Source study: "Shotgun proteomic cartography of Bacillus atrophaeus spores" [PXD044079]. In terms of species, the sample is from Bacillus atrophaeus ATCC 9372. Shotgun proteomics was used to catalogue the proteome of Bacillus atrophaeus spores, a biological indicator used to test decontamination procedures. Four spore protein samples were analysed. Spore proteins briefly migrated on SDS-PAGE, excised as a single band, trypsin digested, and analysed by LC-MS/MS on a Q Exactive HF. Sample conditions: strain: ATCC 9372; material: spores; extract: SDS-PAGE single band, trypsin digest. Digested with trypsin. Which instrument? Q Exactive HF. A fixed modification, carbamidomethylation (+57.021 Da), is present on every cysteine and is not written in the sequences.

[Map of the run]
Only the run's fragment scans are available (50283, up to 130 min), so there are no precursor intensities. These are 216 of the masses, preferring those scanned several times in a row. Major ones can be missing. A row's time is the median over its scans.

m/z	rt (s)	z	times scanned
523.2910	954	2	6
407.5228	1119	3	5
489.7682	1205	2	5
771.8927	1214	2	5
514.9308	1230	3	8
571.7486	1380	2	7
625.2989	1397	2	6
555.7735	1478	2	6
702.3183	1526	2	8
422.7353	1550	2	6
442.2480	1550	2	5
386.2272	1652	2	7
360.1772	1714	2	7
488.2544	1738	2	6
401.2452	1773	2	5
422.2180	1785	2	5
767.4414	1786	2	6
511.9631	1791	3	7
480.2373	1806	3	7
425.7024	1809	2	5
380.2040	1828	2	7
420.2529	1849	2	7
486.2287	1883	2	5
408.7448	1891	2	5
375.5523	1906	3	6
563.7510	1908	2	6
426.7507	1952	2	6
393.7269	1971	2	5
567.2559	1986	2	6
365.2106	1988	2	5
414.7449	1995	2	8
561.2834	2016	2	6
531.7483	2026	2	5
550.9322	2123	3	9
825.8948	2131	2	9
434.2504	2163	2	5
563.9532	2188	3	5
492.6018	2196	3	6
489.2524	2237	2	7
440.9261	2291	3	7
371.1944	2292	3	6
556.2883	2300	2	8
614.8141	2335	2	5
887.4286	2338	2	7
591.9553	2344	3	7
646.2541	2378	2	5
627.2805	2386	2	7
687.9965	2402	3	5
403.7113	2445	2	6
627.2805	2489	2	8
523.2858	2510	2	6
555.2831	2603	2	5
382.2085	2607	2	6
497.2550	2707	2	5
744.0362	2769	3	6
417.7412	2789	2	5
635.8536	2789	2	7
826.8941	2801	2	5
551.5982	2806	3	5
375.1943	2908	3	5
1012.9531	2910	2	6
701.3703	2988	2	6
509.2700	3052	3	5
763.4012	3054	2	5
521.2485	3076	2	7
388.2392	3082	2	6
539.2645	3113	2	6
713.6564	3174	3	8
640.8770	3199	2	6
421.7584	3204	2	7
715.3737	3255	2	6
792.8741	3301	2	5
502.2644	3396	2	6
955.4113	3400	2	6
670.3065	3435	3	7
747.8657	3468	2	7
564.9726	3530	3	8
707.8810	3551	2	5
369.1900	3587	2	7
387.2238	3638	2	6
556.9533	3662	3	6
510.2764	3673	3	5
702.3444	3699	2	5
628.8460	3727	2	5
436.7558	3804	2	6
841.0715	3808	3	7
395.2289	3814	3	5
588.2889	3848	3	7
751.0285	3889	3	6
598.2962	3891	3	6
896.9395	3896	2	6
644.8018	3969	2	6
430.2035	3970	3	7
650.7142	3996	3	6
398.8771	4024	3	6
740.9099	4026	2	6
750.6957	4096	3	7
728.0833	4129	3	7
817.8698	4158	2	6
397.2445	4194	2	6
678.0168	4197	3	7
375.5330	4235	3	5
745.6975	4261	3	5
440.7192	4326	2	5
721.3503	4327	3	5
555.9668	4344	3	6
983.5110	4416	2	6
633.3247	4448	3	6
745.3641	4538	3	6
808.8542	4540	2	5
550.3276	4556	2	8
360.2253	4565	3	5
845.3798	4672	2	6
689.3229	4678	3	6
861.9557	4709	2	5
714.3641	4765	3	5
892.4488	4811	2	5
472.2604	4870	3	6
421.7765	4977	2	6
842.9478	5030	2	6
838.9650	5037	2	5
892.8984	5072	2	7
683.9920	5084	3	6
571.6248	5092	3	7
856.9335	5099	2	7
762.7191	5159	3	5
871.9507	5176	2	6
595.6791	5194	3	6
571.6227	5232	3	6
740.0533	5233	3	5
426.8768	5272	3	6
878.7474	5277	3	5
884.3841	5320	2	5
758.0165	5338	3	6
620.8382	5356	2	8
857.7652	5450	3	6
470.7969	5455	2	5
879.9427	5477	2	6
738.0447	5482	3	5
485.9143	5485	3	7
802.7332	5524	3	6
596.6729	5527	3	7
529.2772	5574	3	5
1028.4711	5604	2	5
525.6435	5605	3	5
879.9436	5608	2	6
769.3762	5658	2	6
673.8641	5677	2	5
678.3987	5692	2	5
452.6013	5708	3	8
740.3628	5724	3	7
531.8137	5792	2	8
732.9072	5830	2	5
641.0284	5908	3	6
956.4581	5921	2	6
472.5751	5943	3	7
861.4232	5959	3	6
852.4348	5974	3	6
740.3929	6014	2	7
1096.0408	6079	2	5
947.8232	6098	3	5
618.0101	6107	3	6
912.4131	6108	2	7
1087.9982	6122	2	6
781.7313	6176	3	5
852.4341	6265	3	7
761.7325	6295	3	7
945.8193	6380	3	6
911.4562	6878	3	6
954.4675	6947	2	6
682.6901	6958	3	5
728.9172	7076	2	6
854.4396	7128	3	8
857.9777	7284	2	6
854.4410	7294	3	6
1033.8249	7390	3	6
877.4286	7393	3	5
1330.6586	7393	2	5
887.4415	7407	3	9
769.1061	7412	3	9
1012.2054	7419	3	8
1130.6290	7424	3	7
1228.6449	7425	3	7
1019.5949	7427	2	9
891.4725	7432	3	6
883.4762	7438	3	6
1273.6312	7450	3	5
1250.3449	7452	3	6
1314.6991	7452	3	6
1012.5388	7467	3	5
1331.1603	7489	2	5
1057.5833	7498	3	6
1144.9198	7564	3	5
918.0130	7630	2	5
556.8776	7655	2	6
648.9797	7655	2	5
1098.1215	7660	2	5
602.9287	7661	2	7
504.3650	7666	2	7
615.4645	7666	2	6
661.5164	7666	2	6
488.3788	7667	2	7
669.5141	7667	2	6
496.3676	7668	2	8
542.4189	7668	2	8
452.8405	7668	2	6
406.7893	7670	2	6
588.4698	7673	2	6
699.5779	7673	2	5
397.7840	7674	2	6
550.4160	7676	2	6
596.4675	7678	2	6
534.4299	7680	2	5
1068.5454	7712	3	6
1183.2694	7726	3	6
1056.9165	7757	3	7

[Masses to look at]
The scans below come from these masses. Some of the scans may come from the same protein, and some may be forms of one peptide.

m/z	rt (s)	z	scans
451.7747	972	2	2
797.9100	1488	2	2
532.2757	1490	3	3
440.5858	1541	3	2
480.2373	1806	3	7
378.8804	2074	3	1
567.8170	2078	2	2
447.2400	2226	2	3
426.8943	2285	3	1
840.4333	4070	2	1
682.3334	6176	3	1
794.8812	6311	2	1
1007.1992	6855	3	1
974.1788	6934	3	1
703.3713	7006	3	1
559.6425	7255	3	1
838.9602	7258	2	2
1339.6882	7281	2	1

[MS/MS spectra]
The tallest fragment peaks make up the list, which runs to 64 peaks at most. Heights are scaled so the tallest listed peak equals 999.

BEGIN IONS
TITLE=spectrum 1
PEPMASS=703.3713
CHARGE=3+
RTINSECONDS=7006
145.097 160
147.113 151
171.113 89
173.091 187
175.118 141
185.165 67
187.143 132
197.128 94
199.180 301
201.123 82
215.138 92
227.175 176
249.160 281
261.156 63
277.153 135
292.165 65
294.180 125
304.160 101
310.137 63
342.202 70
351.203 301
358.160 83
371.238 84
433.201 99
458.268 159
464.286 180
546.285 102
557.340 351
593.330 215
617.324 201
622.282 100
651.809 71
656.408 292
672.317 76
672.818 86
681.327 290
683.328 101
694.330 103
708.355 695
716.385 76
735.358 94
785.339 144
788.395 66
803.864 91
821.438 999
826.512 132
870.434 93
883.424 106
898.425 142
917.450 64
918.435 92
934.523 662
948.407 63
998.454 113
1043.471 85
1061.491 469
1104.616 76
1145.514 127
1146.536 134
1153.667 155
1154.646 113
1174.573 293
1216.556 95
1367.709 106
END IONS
Putative IDs:
  IYYKDSFSGIILDELGFK (secure, 99%)
Peak labels: 147.113 = y1, 294.180 = y2, 351.203 = y3, 464.286 = y4, 593.330 = y5, 708.355 = y6, 821.438 = y7, 934.523 = y8, 1104.616 = y10, 277.153 = b2, 917.450 = b7, 1061.491 = b9, 1174.573 = b10, 1043.471 = b9-H2O, 249.160 = a2, 171.113 = int(GI), 199.180 = int(II-CO), 227.175 = int(II), 292.165 = int(YK), 342.202 = int(ILD), 358.160 = int(LDE)

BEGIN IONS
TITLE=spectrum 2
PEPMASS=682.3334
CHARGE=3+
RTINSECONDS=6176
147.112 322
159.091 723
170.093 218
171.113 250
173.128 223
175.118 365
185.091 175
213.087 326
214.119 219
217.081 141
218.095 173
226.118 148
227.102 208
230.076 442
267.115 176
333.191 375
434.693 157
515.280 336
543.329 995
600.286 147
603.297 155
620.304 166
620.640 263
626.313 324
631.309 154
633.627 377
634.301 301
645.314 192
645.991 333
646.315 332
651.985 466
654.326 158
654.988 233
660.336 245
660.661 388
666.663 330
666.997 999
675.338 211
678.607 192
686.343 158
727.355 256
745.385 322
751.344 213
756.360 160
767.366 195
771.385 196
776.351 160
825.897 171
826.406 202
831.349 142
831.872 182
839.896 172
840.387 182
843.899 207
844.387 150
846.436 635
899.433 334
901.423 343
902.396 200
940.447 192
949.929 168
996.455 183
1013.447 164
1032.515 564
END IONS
Putative IDs:
  DNVKWQNQWTSDPLWK (secure, 99%)
Peak labels: 147.112 = y1, 333.191 = y2, 543.329 = y4, 745.385 = y6, 846.436 = y7, 1032.515 = y8, 230.076 = b2, 771.385 = b6, 600.286 = b9²⁺, 996.455 = b8-NH3, 159.091 = imm W

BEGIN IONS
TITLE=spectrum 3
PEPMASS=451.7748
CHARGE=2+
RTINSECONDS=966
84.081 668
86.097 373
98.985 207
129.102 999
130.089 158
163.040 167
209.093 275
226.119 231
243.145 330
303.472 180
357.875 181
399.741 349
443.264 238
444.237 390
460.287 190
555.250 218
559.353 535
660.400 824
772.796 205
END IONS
Putative IDs:
  NKTVSVVR (probable, 90%)
Peak labels: 460.287 = y4, 559.353 = y5, 660.400 = y6, 243.145 = b2, 443.264 = b4, 226.119 = b2-NH3, 84.081 = imm K-NH3

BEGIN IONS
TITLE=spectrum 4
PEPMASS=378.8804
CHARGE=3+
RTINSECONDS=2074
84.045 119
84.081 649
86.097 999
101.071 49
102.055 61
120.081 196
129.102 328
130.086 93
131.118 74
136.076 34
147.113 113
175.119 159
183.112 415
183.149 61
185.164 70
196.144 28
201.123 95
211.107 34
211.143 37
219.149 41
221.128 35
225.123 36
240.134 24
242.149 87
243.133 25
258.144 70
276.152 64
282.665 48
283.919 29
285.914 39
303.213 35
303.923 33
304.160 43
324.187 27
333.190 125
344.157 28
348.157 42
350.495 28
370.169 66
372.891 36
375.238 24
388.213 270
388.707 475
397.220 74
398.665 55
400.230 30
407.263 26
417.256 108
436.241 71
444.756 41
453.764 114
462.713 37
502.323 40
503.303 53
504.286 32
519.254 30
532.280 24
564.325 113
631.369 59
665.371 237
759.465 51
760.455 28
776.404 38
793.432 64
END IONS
Putative IDs:
  EVIQTFNKR (secure, 99%)
Peak labels: 175.119 = y1, 303.213 = y2, 417.256 = y3, 564.325 = y4, 282.665 = y4²⁺, 665.371 = y5, 333.190 = y5²⁺, 793.432 = y6, 397.220 = y6²⁺, 453.764 = y7²⁺, 503.303 = y8²⁺, 400.230 = y3-NH3, 776.404 = y6-NH3, 388.213 = y6-H2O²⁺, 388.707 = y6-NH3²⁺, 444.756 = y7-H2O²⁺, 211.107 = b2-H2O, 324.187 = b3-H2O, 102.055 = a1, 201.123 = a2, 242.149 = int(IQ), 84.045 = imm E-H2O, 84.081 = imm K-NH3, 86.097 = imm L/I, 101.071 = imm Q, 120.081 = imm F
Likely co-fragmented peptide: KVFKELIEK/3 at m/z 378.57, with 147.113 = y1, 375.238 = b3, 502.323 = y4, 631.369 = y5, 759.465 = y6

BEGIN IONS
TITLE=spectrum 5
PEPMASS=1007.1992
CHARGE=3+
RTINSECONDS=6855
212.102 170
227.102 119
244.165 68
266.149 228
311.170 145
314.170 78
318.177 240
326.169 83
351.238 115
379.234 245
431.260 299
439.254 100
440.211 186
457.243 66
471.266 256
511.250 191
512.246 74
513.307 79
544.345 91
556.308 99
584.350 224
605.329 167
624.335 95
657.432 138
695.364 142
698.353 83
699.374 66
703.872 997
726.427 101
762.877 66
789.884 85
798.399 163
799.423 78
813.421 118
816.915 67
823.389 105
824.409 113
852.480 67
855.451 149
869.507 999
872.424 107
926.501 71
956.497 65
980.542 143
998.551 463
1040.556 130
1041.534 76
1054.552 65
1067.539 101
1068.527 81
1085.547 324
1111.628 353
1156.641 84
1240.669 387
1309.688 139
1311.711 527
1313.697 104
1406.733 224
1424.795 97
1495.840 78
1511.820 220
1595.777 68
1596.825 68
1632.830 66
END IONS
Putative IDs:
  NVKDVGLETEPNVEAIAELEPDLIIGNK (secure, 99%)
Peak labels: 318.177 = y3, 431.260 = y4, 544.345 = y5, 657.432 = y6, 869.507 = y8, 998.551 = y9, 1111.628 = y10, 1240.669 = y11, 1311.711 = y12, 1424.795 = y13, 1495.840 = y14, 457.243 = b4, 556.308 = b5, 726.427 = b7, 855.451 = b8, 956.497 = b9, 1085.547 = b10, 698.353 = b13²⁺, 762.877 = b14²⁺, 1595.777 = b15, 798.399 = b15²⁺, 852.480 = y8-NH3, 980.542 = y9-H2O, 440.211 = b4-NH3, 1067.539 = b10-H2O, 1068.527 = b10-NH3, 789.884 = b15-NH3²⁺, 212.102 = int(PN), 227.102 = int(EP), 311.170 = int(PNV), 314.170 = int(EAI), 326.169 = int(PDL), 439.254 = int(PDLI), 511.250 = int(PNVEA), 624.335 = int(PNVEAI)

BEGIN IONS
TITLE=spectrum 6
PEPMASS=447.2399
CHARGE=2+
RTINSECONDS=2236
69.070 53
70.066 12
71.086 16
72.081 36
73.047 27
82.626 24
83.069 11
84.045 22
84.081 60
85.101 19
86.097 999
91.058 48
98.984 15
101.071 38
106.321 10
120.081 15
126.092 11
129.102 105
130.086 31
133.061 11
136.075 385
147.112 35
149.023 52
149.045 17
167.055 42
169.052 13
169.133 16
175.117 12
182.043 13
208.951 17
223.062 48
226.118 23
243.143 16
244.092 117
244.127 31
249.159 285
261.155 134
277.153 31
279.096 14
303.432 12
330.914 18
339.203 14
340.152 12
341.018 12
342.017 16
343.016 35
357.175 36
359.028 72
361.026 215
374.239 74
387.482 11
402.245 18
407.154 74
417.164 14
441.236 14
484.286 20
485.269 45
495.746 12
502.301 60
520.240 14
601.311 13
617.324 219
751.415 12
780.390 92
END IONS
Putative IDs:
  IYDQLNK (secure, 99%)
Peak labels: 147.112 = y1, 261.155 = y2, 374.239 = y3, 502.301 = y4, 617.324 = y5, 780.390 = y6, 277.153 = b2, 520.240 = b4, 129.102 = y1-H2O, 130.086 = y1-NH3, 244.127 = y2-NH3, 484.286 = y4-H2O, 485.269 = y4-NH3, 243.143 = y4-NH3²⁺, 249.159 = a2, 244.092 = int(DQ), 279.096 = int(YD), 357.175 = int(DQL), 407.154 = int(YDQ), 84.045 = imm Q-NH3, 84.081 = imm K-NH3, 86.097 = imm L/I, 101.071 = imm Q, 136.075 = imm Y

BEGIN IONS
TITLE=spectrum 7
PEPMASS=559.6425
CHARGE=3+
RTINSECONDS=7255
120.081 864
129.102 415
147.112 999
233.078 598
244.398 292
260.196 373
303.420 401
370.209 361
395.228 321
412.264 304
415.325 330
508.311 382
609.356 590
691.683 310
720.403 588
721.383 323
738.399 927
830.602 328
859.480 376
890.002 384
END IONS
Putative IDs:
  AANLLLDDIETTFLK (probable, 90%)
Peak labels: 147.112 = y1, 260.196 = y2, 508.311 = y4, 609.356 = y5, 738.399 = y6, 370.209 = b4, 129.102 = y1-H2O, 120.081 = imm F

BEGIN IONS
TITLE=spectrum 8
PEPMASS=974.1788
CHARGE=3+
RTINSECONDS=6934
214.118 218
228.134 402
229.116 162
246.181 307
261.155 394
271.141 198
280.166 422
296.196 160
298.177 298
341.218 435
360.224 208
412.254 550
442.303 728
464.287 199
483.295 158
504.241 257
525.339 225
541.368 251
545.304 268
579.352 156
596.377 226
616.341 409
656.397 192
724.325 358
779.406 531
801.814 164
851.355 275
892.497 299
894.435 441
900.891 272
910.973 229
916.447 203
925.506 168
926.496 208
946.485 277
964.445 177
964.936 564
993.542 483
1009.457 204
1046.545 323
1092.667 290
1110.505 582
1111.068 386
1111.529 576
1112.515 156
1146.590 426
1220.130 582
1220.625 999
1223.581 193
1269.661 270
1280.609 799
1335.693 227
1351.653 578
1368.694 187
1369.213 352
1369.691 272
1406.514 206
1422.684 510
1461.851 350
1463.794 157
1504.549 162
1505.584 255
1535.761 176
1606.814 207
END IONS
Putative IDs:
  IAPTVFAESLAGNWKDNLTLYANAVNK (secure, 99%)
Peak labels: 261.155 = y2, 360.224 = y3, 545.304 = y5, 616.341 = y6, 779.406 = y7, 892.497 = y8, 993.542 = y9, 1335.693 = y12, 1463.794 = y13, 910.973 = y16²⁺, 946.485 = y17²⁺, 1046.545 = y19²⁺, 1111.068 = y20²⁺, 1146.590 = y21²⁺, 1220.130 = y22²⁺, 1269.661 = y23²⁺, 1368.694 = y25²⁺, 464.287 = b5-H2O, 280.166 = int(PTV-H2O), 298.177 = int(PTV), 1220.625 = y22²⁺+i

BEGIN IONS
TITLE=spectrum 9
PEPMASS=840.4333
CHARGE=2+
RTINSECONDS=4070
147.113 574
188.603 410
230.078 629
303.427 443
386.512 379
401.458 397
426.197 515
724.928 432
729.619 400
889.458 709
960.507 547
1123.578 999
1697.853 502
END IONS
Putative IDs:
  DNLTLYANAVNKTDK (probable, 90%)
Peak labels: 147.113 = y1, 889.458 = y8, 960.507 = y9, 1123.578 = y10, 230.078 = b2, 426.197 = b4-H2O

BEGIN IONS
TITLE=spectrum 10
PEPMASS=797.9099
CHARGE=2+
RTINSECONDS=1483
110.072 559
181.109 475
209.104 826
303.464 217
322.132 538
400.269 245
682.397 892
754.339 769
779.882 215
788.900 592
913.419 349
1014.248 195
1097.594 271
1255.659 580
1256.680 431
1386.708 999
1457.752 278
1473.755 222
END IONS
Putative IDs:
  HAMGTSTNIPANPKR (probable, 90%)
Peak labels: 400.269 = y3, 682.397 = y6, 1097.594 = y10, 1255.659 = y12, 1386.708 = y13, 1457.752 = y14, 209.104 = b2, 913.419 = b9, 322.132 = b3-H2O, 181.109 = a2, 788.900 = p-H2O²⁺, 110.072 = imm H

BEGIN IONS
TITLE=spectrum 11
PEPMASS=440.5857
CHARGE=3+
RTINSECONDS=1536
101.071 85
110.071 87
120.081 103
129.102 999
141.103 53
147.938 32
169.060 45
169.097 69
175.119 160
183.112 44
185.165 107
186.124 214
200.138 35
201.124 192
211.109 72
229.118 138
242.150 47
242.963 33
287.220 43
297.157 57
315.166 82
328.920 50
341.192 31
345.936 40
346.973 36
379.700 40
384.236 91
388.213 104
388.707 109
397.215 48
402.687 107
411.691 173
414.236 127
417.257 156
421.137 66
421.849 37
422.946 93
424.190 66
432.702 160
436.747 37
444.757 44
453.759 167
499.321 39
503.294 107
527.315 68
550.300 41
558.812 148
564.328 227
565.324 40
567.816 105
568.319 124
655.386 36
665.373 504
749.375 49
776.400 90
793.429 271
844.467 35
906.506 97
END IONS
Relative to scan 4, this peptide measures about 185.12 Da heavier. Shared peaks include that scan's y1, y3, y4, y5, y6, y6²⁺, y7²⁺ and y8²⁺.
Putative IDs:
  GKEVIQTFNKR (secure, 99%)
Peak labels: 175.119 = y1, 417.257 = y3, 564.328 = y4, 665.373 = y5, 793.429 = y6, 397.215 = y6²⁺, 906.506 = y7, 453.759 = y7²⁺, 503.294 = y8²⁺, 567.816 = y9²⁺, 186.124 = b2, 315.166 = b3, 414.236 = b4, 527.315 = b5, 655.386 = b6, 776.400 = y6-NH3, 388.213 = y6-H2O²⁺, 388.707 = y6-NH3²⁺, 444.757 = y7-H2O²⁺, 558.812 = y9-H2O²⁺, 169.097 = b2-NH3, 297.157 = b3-H2O, 499.321 = a5, 201.124 = int(EV-CO), 211.109 = int(EV-H2O), 229.118 = int(EV), 242.150 = int(IQ), 101.071 = imm Q, 120.081 = imm F, 568.319 = y9²⁺+i

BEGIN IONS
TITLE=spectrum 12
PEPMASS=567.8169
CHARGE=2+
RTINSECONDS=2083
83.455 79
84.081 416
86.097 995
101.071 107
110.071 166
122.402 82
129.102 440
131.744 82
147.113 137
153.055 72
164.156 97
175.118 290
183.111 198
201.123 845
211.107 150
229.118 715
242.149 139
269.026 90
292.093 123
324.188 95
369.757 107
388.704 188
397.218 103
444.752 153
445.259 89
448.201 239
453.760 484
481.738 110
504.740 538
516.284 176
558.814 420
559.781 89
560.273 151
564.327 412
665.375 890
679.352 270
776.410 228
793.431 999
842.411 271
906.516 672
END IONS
Same neutral mass as scan 4, at another charge and at about the same time. Recurring here: scan 4's y1, y4, y5, y6, y6²⁺ and y7²⁺.
Putative IDs:
  EVIQTFNKR (secure, 99%)
Peak labels: 175.118 = y1, 564.327 = y4, 665.375 = y5, 793.431 = y6, 397.218 = y6²⁺, 906.516 = y7, 453.760 = y7²⁺, 229.118 = b2, 776.410 = y6-NH3, 388.704 = y6-NH3²⁺, 444.752 = y7-H2O²⁺, 211.107 = b2-H2O, 324.188 = b3-H2O, 201.123 = a2, 558.814 = p-H2O²⁺, 242.149 = int(IQ), 84.081 = imm K-NH3, 86.097 = imm L/I, 101.071 = imm Q

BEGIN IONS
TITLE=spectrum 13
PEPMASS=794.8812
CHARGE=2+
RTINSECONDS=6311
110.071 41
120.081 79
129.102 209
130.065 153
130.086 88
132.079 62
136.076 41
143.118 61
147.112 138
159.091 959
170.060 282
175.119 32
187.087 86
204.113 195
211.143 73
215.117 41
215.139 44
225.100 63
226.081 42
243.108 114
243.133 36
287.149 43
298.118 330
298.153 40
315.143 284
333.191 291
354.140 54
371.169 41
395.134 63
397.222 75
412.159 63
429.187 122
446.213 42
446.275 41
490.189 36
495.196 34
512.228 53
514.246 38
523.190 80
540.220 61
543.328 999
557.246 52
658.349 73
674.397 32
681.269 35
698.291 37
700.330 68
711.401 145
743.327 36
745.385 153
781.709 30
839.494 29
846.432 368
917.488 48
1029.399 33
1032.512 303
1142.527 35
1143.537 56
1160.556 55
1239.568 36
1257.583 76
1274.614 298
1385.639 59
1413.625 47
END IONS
Relative to scan 2, this peptide measures about 456.23 Da lighter. The peaks in common include that scan's y1, y2, y4, y6, y7 and y8.
Putative IDs:
  WQNQWTSDPLWK (secure, 99%)
Peak labels: 147.112 = y1, 333.191 = y2, 446.275 = y3, 543.328 = y4, 658.349 = y5, 745.385 = y6, 846.432 = y7, 1032.512 = y8, 1274.614 = y10, 315.143 = b2, 429.187 = b3, 557.246 = b4, 743.327 = b5, 129.102 = y1-H2O, 130.086 = y1-NH3, 1143.537 = y9-NH3, 1257.583 = y10-NH3, 1385.639 = y11-NH3, 298.118 = b2-NH3, 412.159 = b3-NH3, 540.220 = b4-NH3, 1029.399 = b8-NH3, 287.149 = a2, 211.143 = int(PL), 243.108 = int(QN), 371.169 = int(QNQ), 397.222 = int(PLW), 490.189 = int(WTSD), 159.091 = imm W

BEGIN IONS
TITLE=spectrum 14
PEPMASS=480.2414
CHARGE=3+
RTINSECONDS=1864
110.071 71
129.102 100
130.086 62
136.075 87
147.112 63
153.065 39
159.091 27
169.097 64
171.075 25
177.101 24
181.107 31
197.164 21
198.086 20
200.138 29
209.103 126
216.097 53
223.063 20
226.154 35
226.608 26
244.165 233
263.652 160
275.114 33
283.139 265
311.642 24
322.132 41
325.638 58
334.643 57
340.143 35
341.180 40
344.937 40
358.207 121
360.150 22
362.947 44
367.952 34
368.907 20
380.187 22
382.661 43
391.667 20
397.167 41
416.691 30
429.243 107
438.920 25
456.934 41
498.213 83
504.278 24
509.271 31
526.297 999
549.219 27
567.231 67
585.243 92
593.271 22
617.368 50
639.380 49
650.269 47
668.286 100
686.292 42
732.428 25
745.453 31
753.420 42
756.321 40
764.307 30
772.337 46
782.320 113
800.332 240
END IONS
Against scan 10, the neutral mass is about 156.10 Da lighter. Shared peaks include that scan's b2. Moved by the same mass: scan 10's y3 to 244.165 (y2 here), y6 to 526.297 (y5 here).
Putative IDs:
  HAMGTSTNIPANPK (secure, 99%)
Peak labels: 147.112 = y1, 244.165 = y2, 358.207 = y3, 429.243 = y4, 526.297 = y5, 263.652 = y5²⁺, 639.380 = y6, 753.420 = y7, 209.103 = b2, 340.143 = b3, 397.167 = b4, 498.213 = b5, 585.243 = b6, 686.292 = b7, 800.332 = b8, 129.102 = y1-H2O, 130.086 = y1-NH3, 226.154 = y2-H2O, 341.180 = y3-NH3, 509.271 = y5-NH3, 322.132 = b3-H2O, 567.231 = b6-H2O, 668.286 = b7-H2O, 334.643 = b7-H2O²⁺, 782.320 = b8-H2O, 391.667 = b8-H2O²⁺, 181.107 = a2, 772.337 = a8, 169.097 = int(PA), 198.086 = int(TN-H2O), 216.097 = int(TN), 283.139 = int(PAN), 110.071 = imm H

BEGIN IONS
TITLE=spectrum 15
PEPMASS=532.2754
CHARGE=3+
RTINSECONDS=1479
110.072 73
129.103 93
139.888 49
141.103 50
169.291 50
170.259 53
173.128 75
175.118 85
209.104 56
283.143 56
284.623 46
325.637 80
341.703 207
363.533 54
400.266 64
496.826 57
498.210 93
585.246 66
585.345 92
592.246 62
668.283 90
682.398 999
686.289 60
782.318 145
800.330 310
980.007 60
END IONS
Same neutral mass as scan 10, in a different charge state and at about the same time. Shared peaks include scan 10's b2, y3 and y6.
Putative IDs:
  HAMGTSTNIPANPKR (secure, 99%)
Peak labels: 175.118 = y1, 400.266 = y3, 585.345 = y5, 682.398 = y6, 341.703 = y6²⁺, 209.104 = b2, 498.210 = b5, 585.246 = b6, 686.289 = b7, 800.330 = b8, 668.283 = b7-H2O, 782.318 = b8-H2O, 110.072 = imm H

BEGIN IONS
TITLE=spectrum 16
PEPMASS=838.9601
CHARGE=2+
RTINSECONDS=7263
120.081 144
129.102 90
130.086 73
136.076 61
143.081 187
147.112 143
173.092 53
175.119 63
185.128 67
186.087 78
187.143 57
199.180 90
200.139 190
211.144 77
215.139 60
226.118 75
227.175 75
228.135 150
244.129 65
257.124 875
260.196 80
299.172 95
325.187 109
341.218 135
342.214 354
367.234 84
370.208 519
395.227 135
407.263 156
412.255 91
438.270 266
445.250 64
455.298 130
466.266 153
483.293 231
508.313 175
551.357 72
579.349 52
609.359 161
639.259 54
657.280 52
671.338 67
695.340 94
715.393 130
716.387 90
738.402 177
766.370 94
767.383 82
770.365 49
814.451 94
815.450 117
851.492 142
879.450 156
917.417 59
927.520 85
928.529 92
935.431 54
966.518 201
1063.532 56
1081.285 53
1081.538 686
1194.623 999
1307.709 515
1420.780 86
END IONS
The same neutral mass as scan 7, at another charge and at about the same time. Recurring here: scan 7's b4, y1, y2, y4, y5 and y6.
Putative IDs:
  AANLLLDDIETTFLK (secure, 99%)
Peak labels: 147.112 = y1, 260.196 = y2, 407.263 = y3, 508.313 = y4, 609.359 = y5, 738.402 = y6, 851.492 = y7, 966.518 = y8, 1081.538 = y9, 1194.623 = y10, 1307.709 = y11, 1420.780 = y12, 143.081 = b2, 257.124 = b3, 370.208 = b4, 483.293 = b5, 129.102 = y1-H2O, 130.086 = y1-NH3, 1063.532 = y9-H2O, 466.266 = b5-NH3, 579.349 = b6-NH3, 342.214 = a4, 455.298 = a5, 186.087 = int(AN), 199.180 = int(LL-CO), 200.139 = int(NL-CO), 227.175 = int(LL), 228.135 = int(NL), 299.172 = int(ANL), 341.218 = int(NLL), 412.255 = int(ANLL), 120.081 = imm F

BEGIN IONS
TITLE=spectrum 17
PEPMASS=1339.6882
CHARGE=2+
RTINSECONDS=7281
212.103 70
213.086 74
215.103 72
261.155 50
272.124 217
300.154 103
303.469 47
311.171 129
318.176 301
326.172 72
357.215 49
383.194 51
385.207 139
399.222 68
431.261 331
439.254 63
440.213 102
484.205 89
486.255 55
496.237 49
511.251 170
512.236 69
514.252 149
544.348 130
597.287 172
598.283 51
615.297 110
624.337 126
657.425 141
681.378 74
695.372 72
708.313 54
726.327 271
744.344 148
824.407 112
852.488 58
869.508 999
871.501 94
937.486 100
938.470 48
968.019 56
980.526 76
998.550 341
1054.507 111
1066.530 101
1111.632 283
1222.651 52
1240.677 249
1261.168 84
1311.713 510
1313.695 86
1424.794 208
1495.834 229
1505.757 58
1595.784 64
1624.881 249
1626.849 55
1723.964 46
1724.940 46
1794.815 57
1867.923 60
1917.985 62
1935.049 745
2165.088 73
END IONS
Relative to scan 5, the neutral mass is about 341.21 Da lighter. The peaks in common include scan 5's y6, y8, y9, y10, y11, y12, y13 and y14. Shifted by that mass: that scan's b7 to 385.207 (b4 here), b9 to 615.297 (b6 here), b10 to 744.344 (b7 here).
Putative IDs:
  DVGLETEPNVEAIAELEPDLIIGNK (secure, 99%)
Peak labels: 261.155 = y2, 318.176 = y3, 431.261 = y4, 544.348 = y5, 657.425 = y6, 869.508 = y8, 998.550 = y9, 1111.632 = y10, 1240.677 = y11, 1311.713 = y12, 1424.794 = y13, 1495.834 = y14, 1624.881 = y15, 1723.964 = y16, 1935.049 = y18, 968.019 = y18²⁺, 215.103 = b2, 272.124 = b3, 385.207 = b4, 514.252 = b5, 615.297 = b6, 744.344 = b7, 1054.507 = b10, 852.488 = y8-NH3, 980.526 = y9-H2O, 1222.651 = y11-H2O, 496.237 = b5-H2O, 597.287 = b6-H2O, 726.327 = b7-H2O, 357.215 = a4, 486.255 = a5, 212.103 = int(PN), 213.086 = int(PD), 300.154 = int(GLE), 311.171 = int(PNV), 326.172 = int(PDL), 399.222 = int(VGLE), 439.254 = int(PDLI), 440.213 = int(EPNV), 511.251 = int(PNVEA), 624.337 = int(PNVEAI)

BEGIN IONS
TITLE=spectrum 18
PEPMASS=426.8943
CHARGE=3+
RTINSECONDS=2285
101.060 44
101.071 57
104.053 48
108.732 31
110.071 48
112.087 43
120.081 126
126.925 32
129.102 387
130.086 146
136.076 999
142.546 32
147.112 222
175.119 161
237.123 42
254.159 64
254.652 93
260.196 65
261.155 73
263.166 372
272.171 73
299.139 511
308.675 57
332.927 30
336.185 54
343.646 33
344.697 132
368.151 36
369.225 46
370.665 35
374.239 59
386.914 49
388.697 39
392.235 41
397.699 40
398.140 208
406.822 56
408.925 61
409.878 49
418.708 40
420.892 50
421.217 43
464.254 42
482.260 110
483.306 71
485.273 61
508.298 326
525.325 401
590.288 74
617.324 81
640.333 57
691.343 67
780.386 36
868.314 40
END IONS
Compared with scan 6, the neutral mass is about 385.20 Da heavier. Shared peaks include scan 6's y1, y2, y3, y5 and y6.
Putative IDs:
  QEKIYDQLNK (probable, 90%)
Peak labels: 147.112 = y1, 261.155 = y2, 374.239 = y3, 617.324 = y5, 780.386 = y6, 129.102 = y1-H2O, 130.086 = y1-NH3, 485.273 = y4-NH3, 482.260 = b4-NH3, 101.071 = a1, 420.892 = p-H2O³⁺, 421.217 = p-NH3³⁺, 136.076 = imm Y

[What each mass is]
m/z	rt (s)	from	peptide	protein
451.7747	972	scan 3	NKTVSVVR	Iron(III) dicitrate transporter binding lipoprotein (A0ABN3Z772)
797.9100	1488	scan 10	HAMGTSTNIPANPKR	Iron(III) dicitrate transporter binding lipoprotein (A0ABN3Z772)
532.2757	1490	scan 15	HAMGTSTNIPANPKR	Iron(III) dicitrate transporter binding lipoprotein (A0ABN3Z772)
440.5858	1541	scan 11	GKEVIQTFNKR	Iron(III) dicitrate transporter binding lipoprotein (A0ABN3Z772)
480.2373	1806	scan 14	HAMGTSTNIPANPK	Iron(III) dicitrate transporter binding lipoprotein (A0ABN3Z772)
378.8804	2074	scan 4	EVIQTFNKR	Iron(III) dicitrate transporter binding lipoprotein (A0ABN3Z772)
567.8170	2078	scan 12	EVIQTFNKR	Iron(III) dicitrate transporter binding lipoprotein (A0ABN3Z772)
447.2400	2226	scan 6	IYDQLNK	Iron(III) dicitrate transporter binding lipoprotein (A0ABN3Z772)
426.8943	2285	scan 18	QEKIYDQLNK	Iron(III) dicitrate transporter binding lipoprotein (A0ABN3Z772)
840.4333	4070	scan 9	DNLTLYANAVNKTDK	Iron(III) dicitrate transporter binding lipoprotein (A0ABN3Z772)
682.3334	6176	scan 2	DNVKWQNQWTSDPLWK	Iron(III) dicitrate transporter binding lipoprotein (A0ABN3Z772)
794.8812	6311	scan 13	WQNQWTSDPLWK	Iron(III) dicitrate transporter binding lipoprotein (A0ABN3Z772)
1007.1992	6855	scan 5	NVKDVGLETEPNVEAIAELEPDLIIGNK	Iron(III) dicitrate transporter binding lipoprotein (A0ABN3Z772)
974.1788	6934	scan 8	IAPTVFAESLAGNWKDNLTLYANAVNK	Iron(III) dicitrate transporter binding lipoprotein (A0ABN3Z772)
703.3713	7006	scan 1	IYYKDSFSGIILDELGFK	Iron(III) dicitrate transporter binding lipoprotein (A0ABN3Z772)
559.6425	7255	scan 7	AANLLLDDIETTFLK	Iron(III) dicitrate transporter binding lipoprotein (A0ABN3Z772)
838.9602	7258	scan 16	AANLLLDDIETTFLK	Iron(III) dicitrate transporter binding lipoprotein (A0ABN3Z772)
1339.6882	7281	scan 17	DVGLETEPNVEAIAELEPDLIIGNK	Iron(III) dicitrate transporter binding lipoprotein (A0ABN3Z772)

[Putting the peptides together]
- Scans 1, 2, 3, 4, 5, 6, 7, 8, 9, 10, 11, 12, 13, 14, 15, 16, 17 and 18: 15 peptides of Iron(III) dicitrate transporter binding lipoprotein (BATR1942_01785, A0ABN3Z772). These scans cover residues 42-56, 97-124, 127-177, 190-197, 205-222, 268-283 and 309-323 of its 325 residues.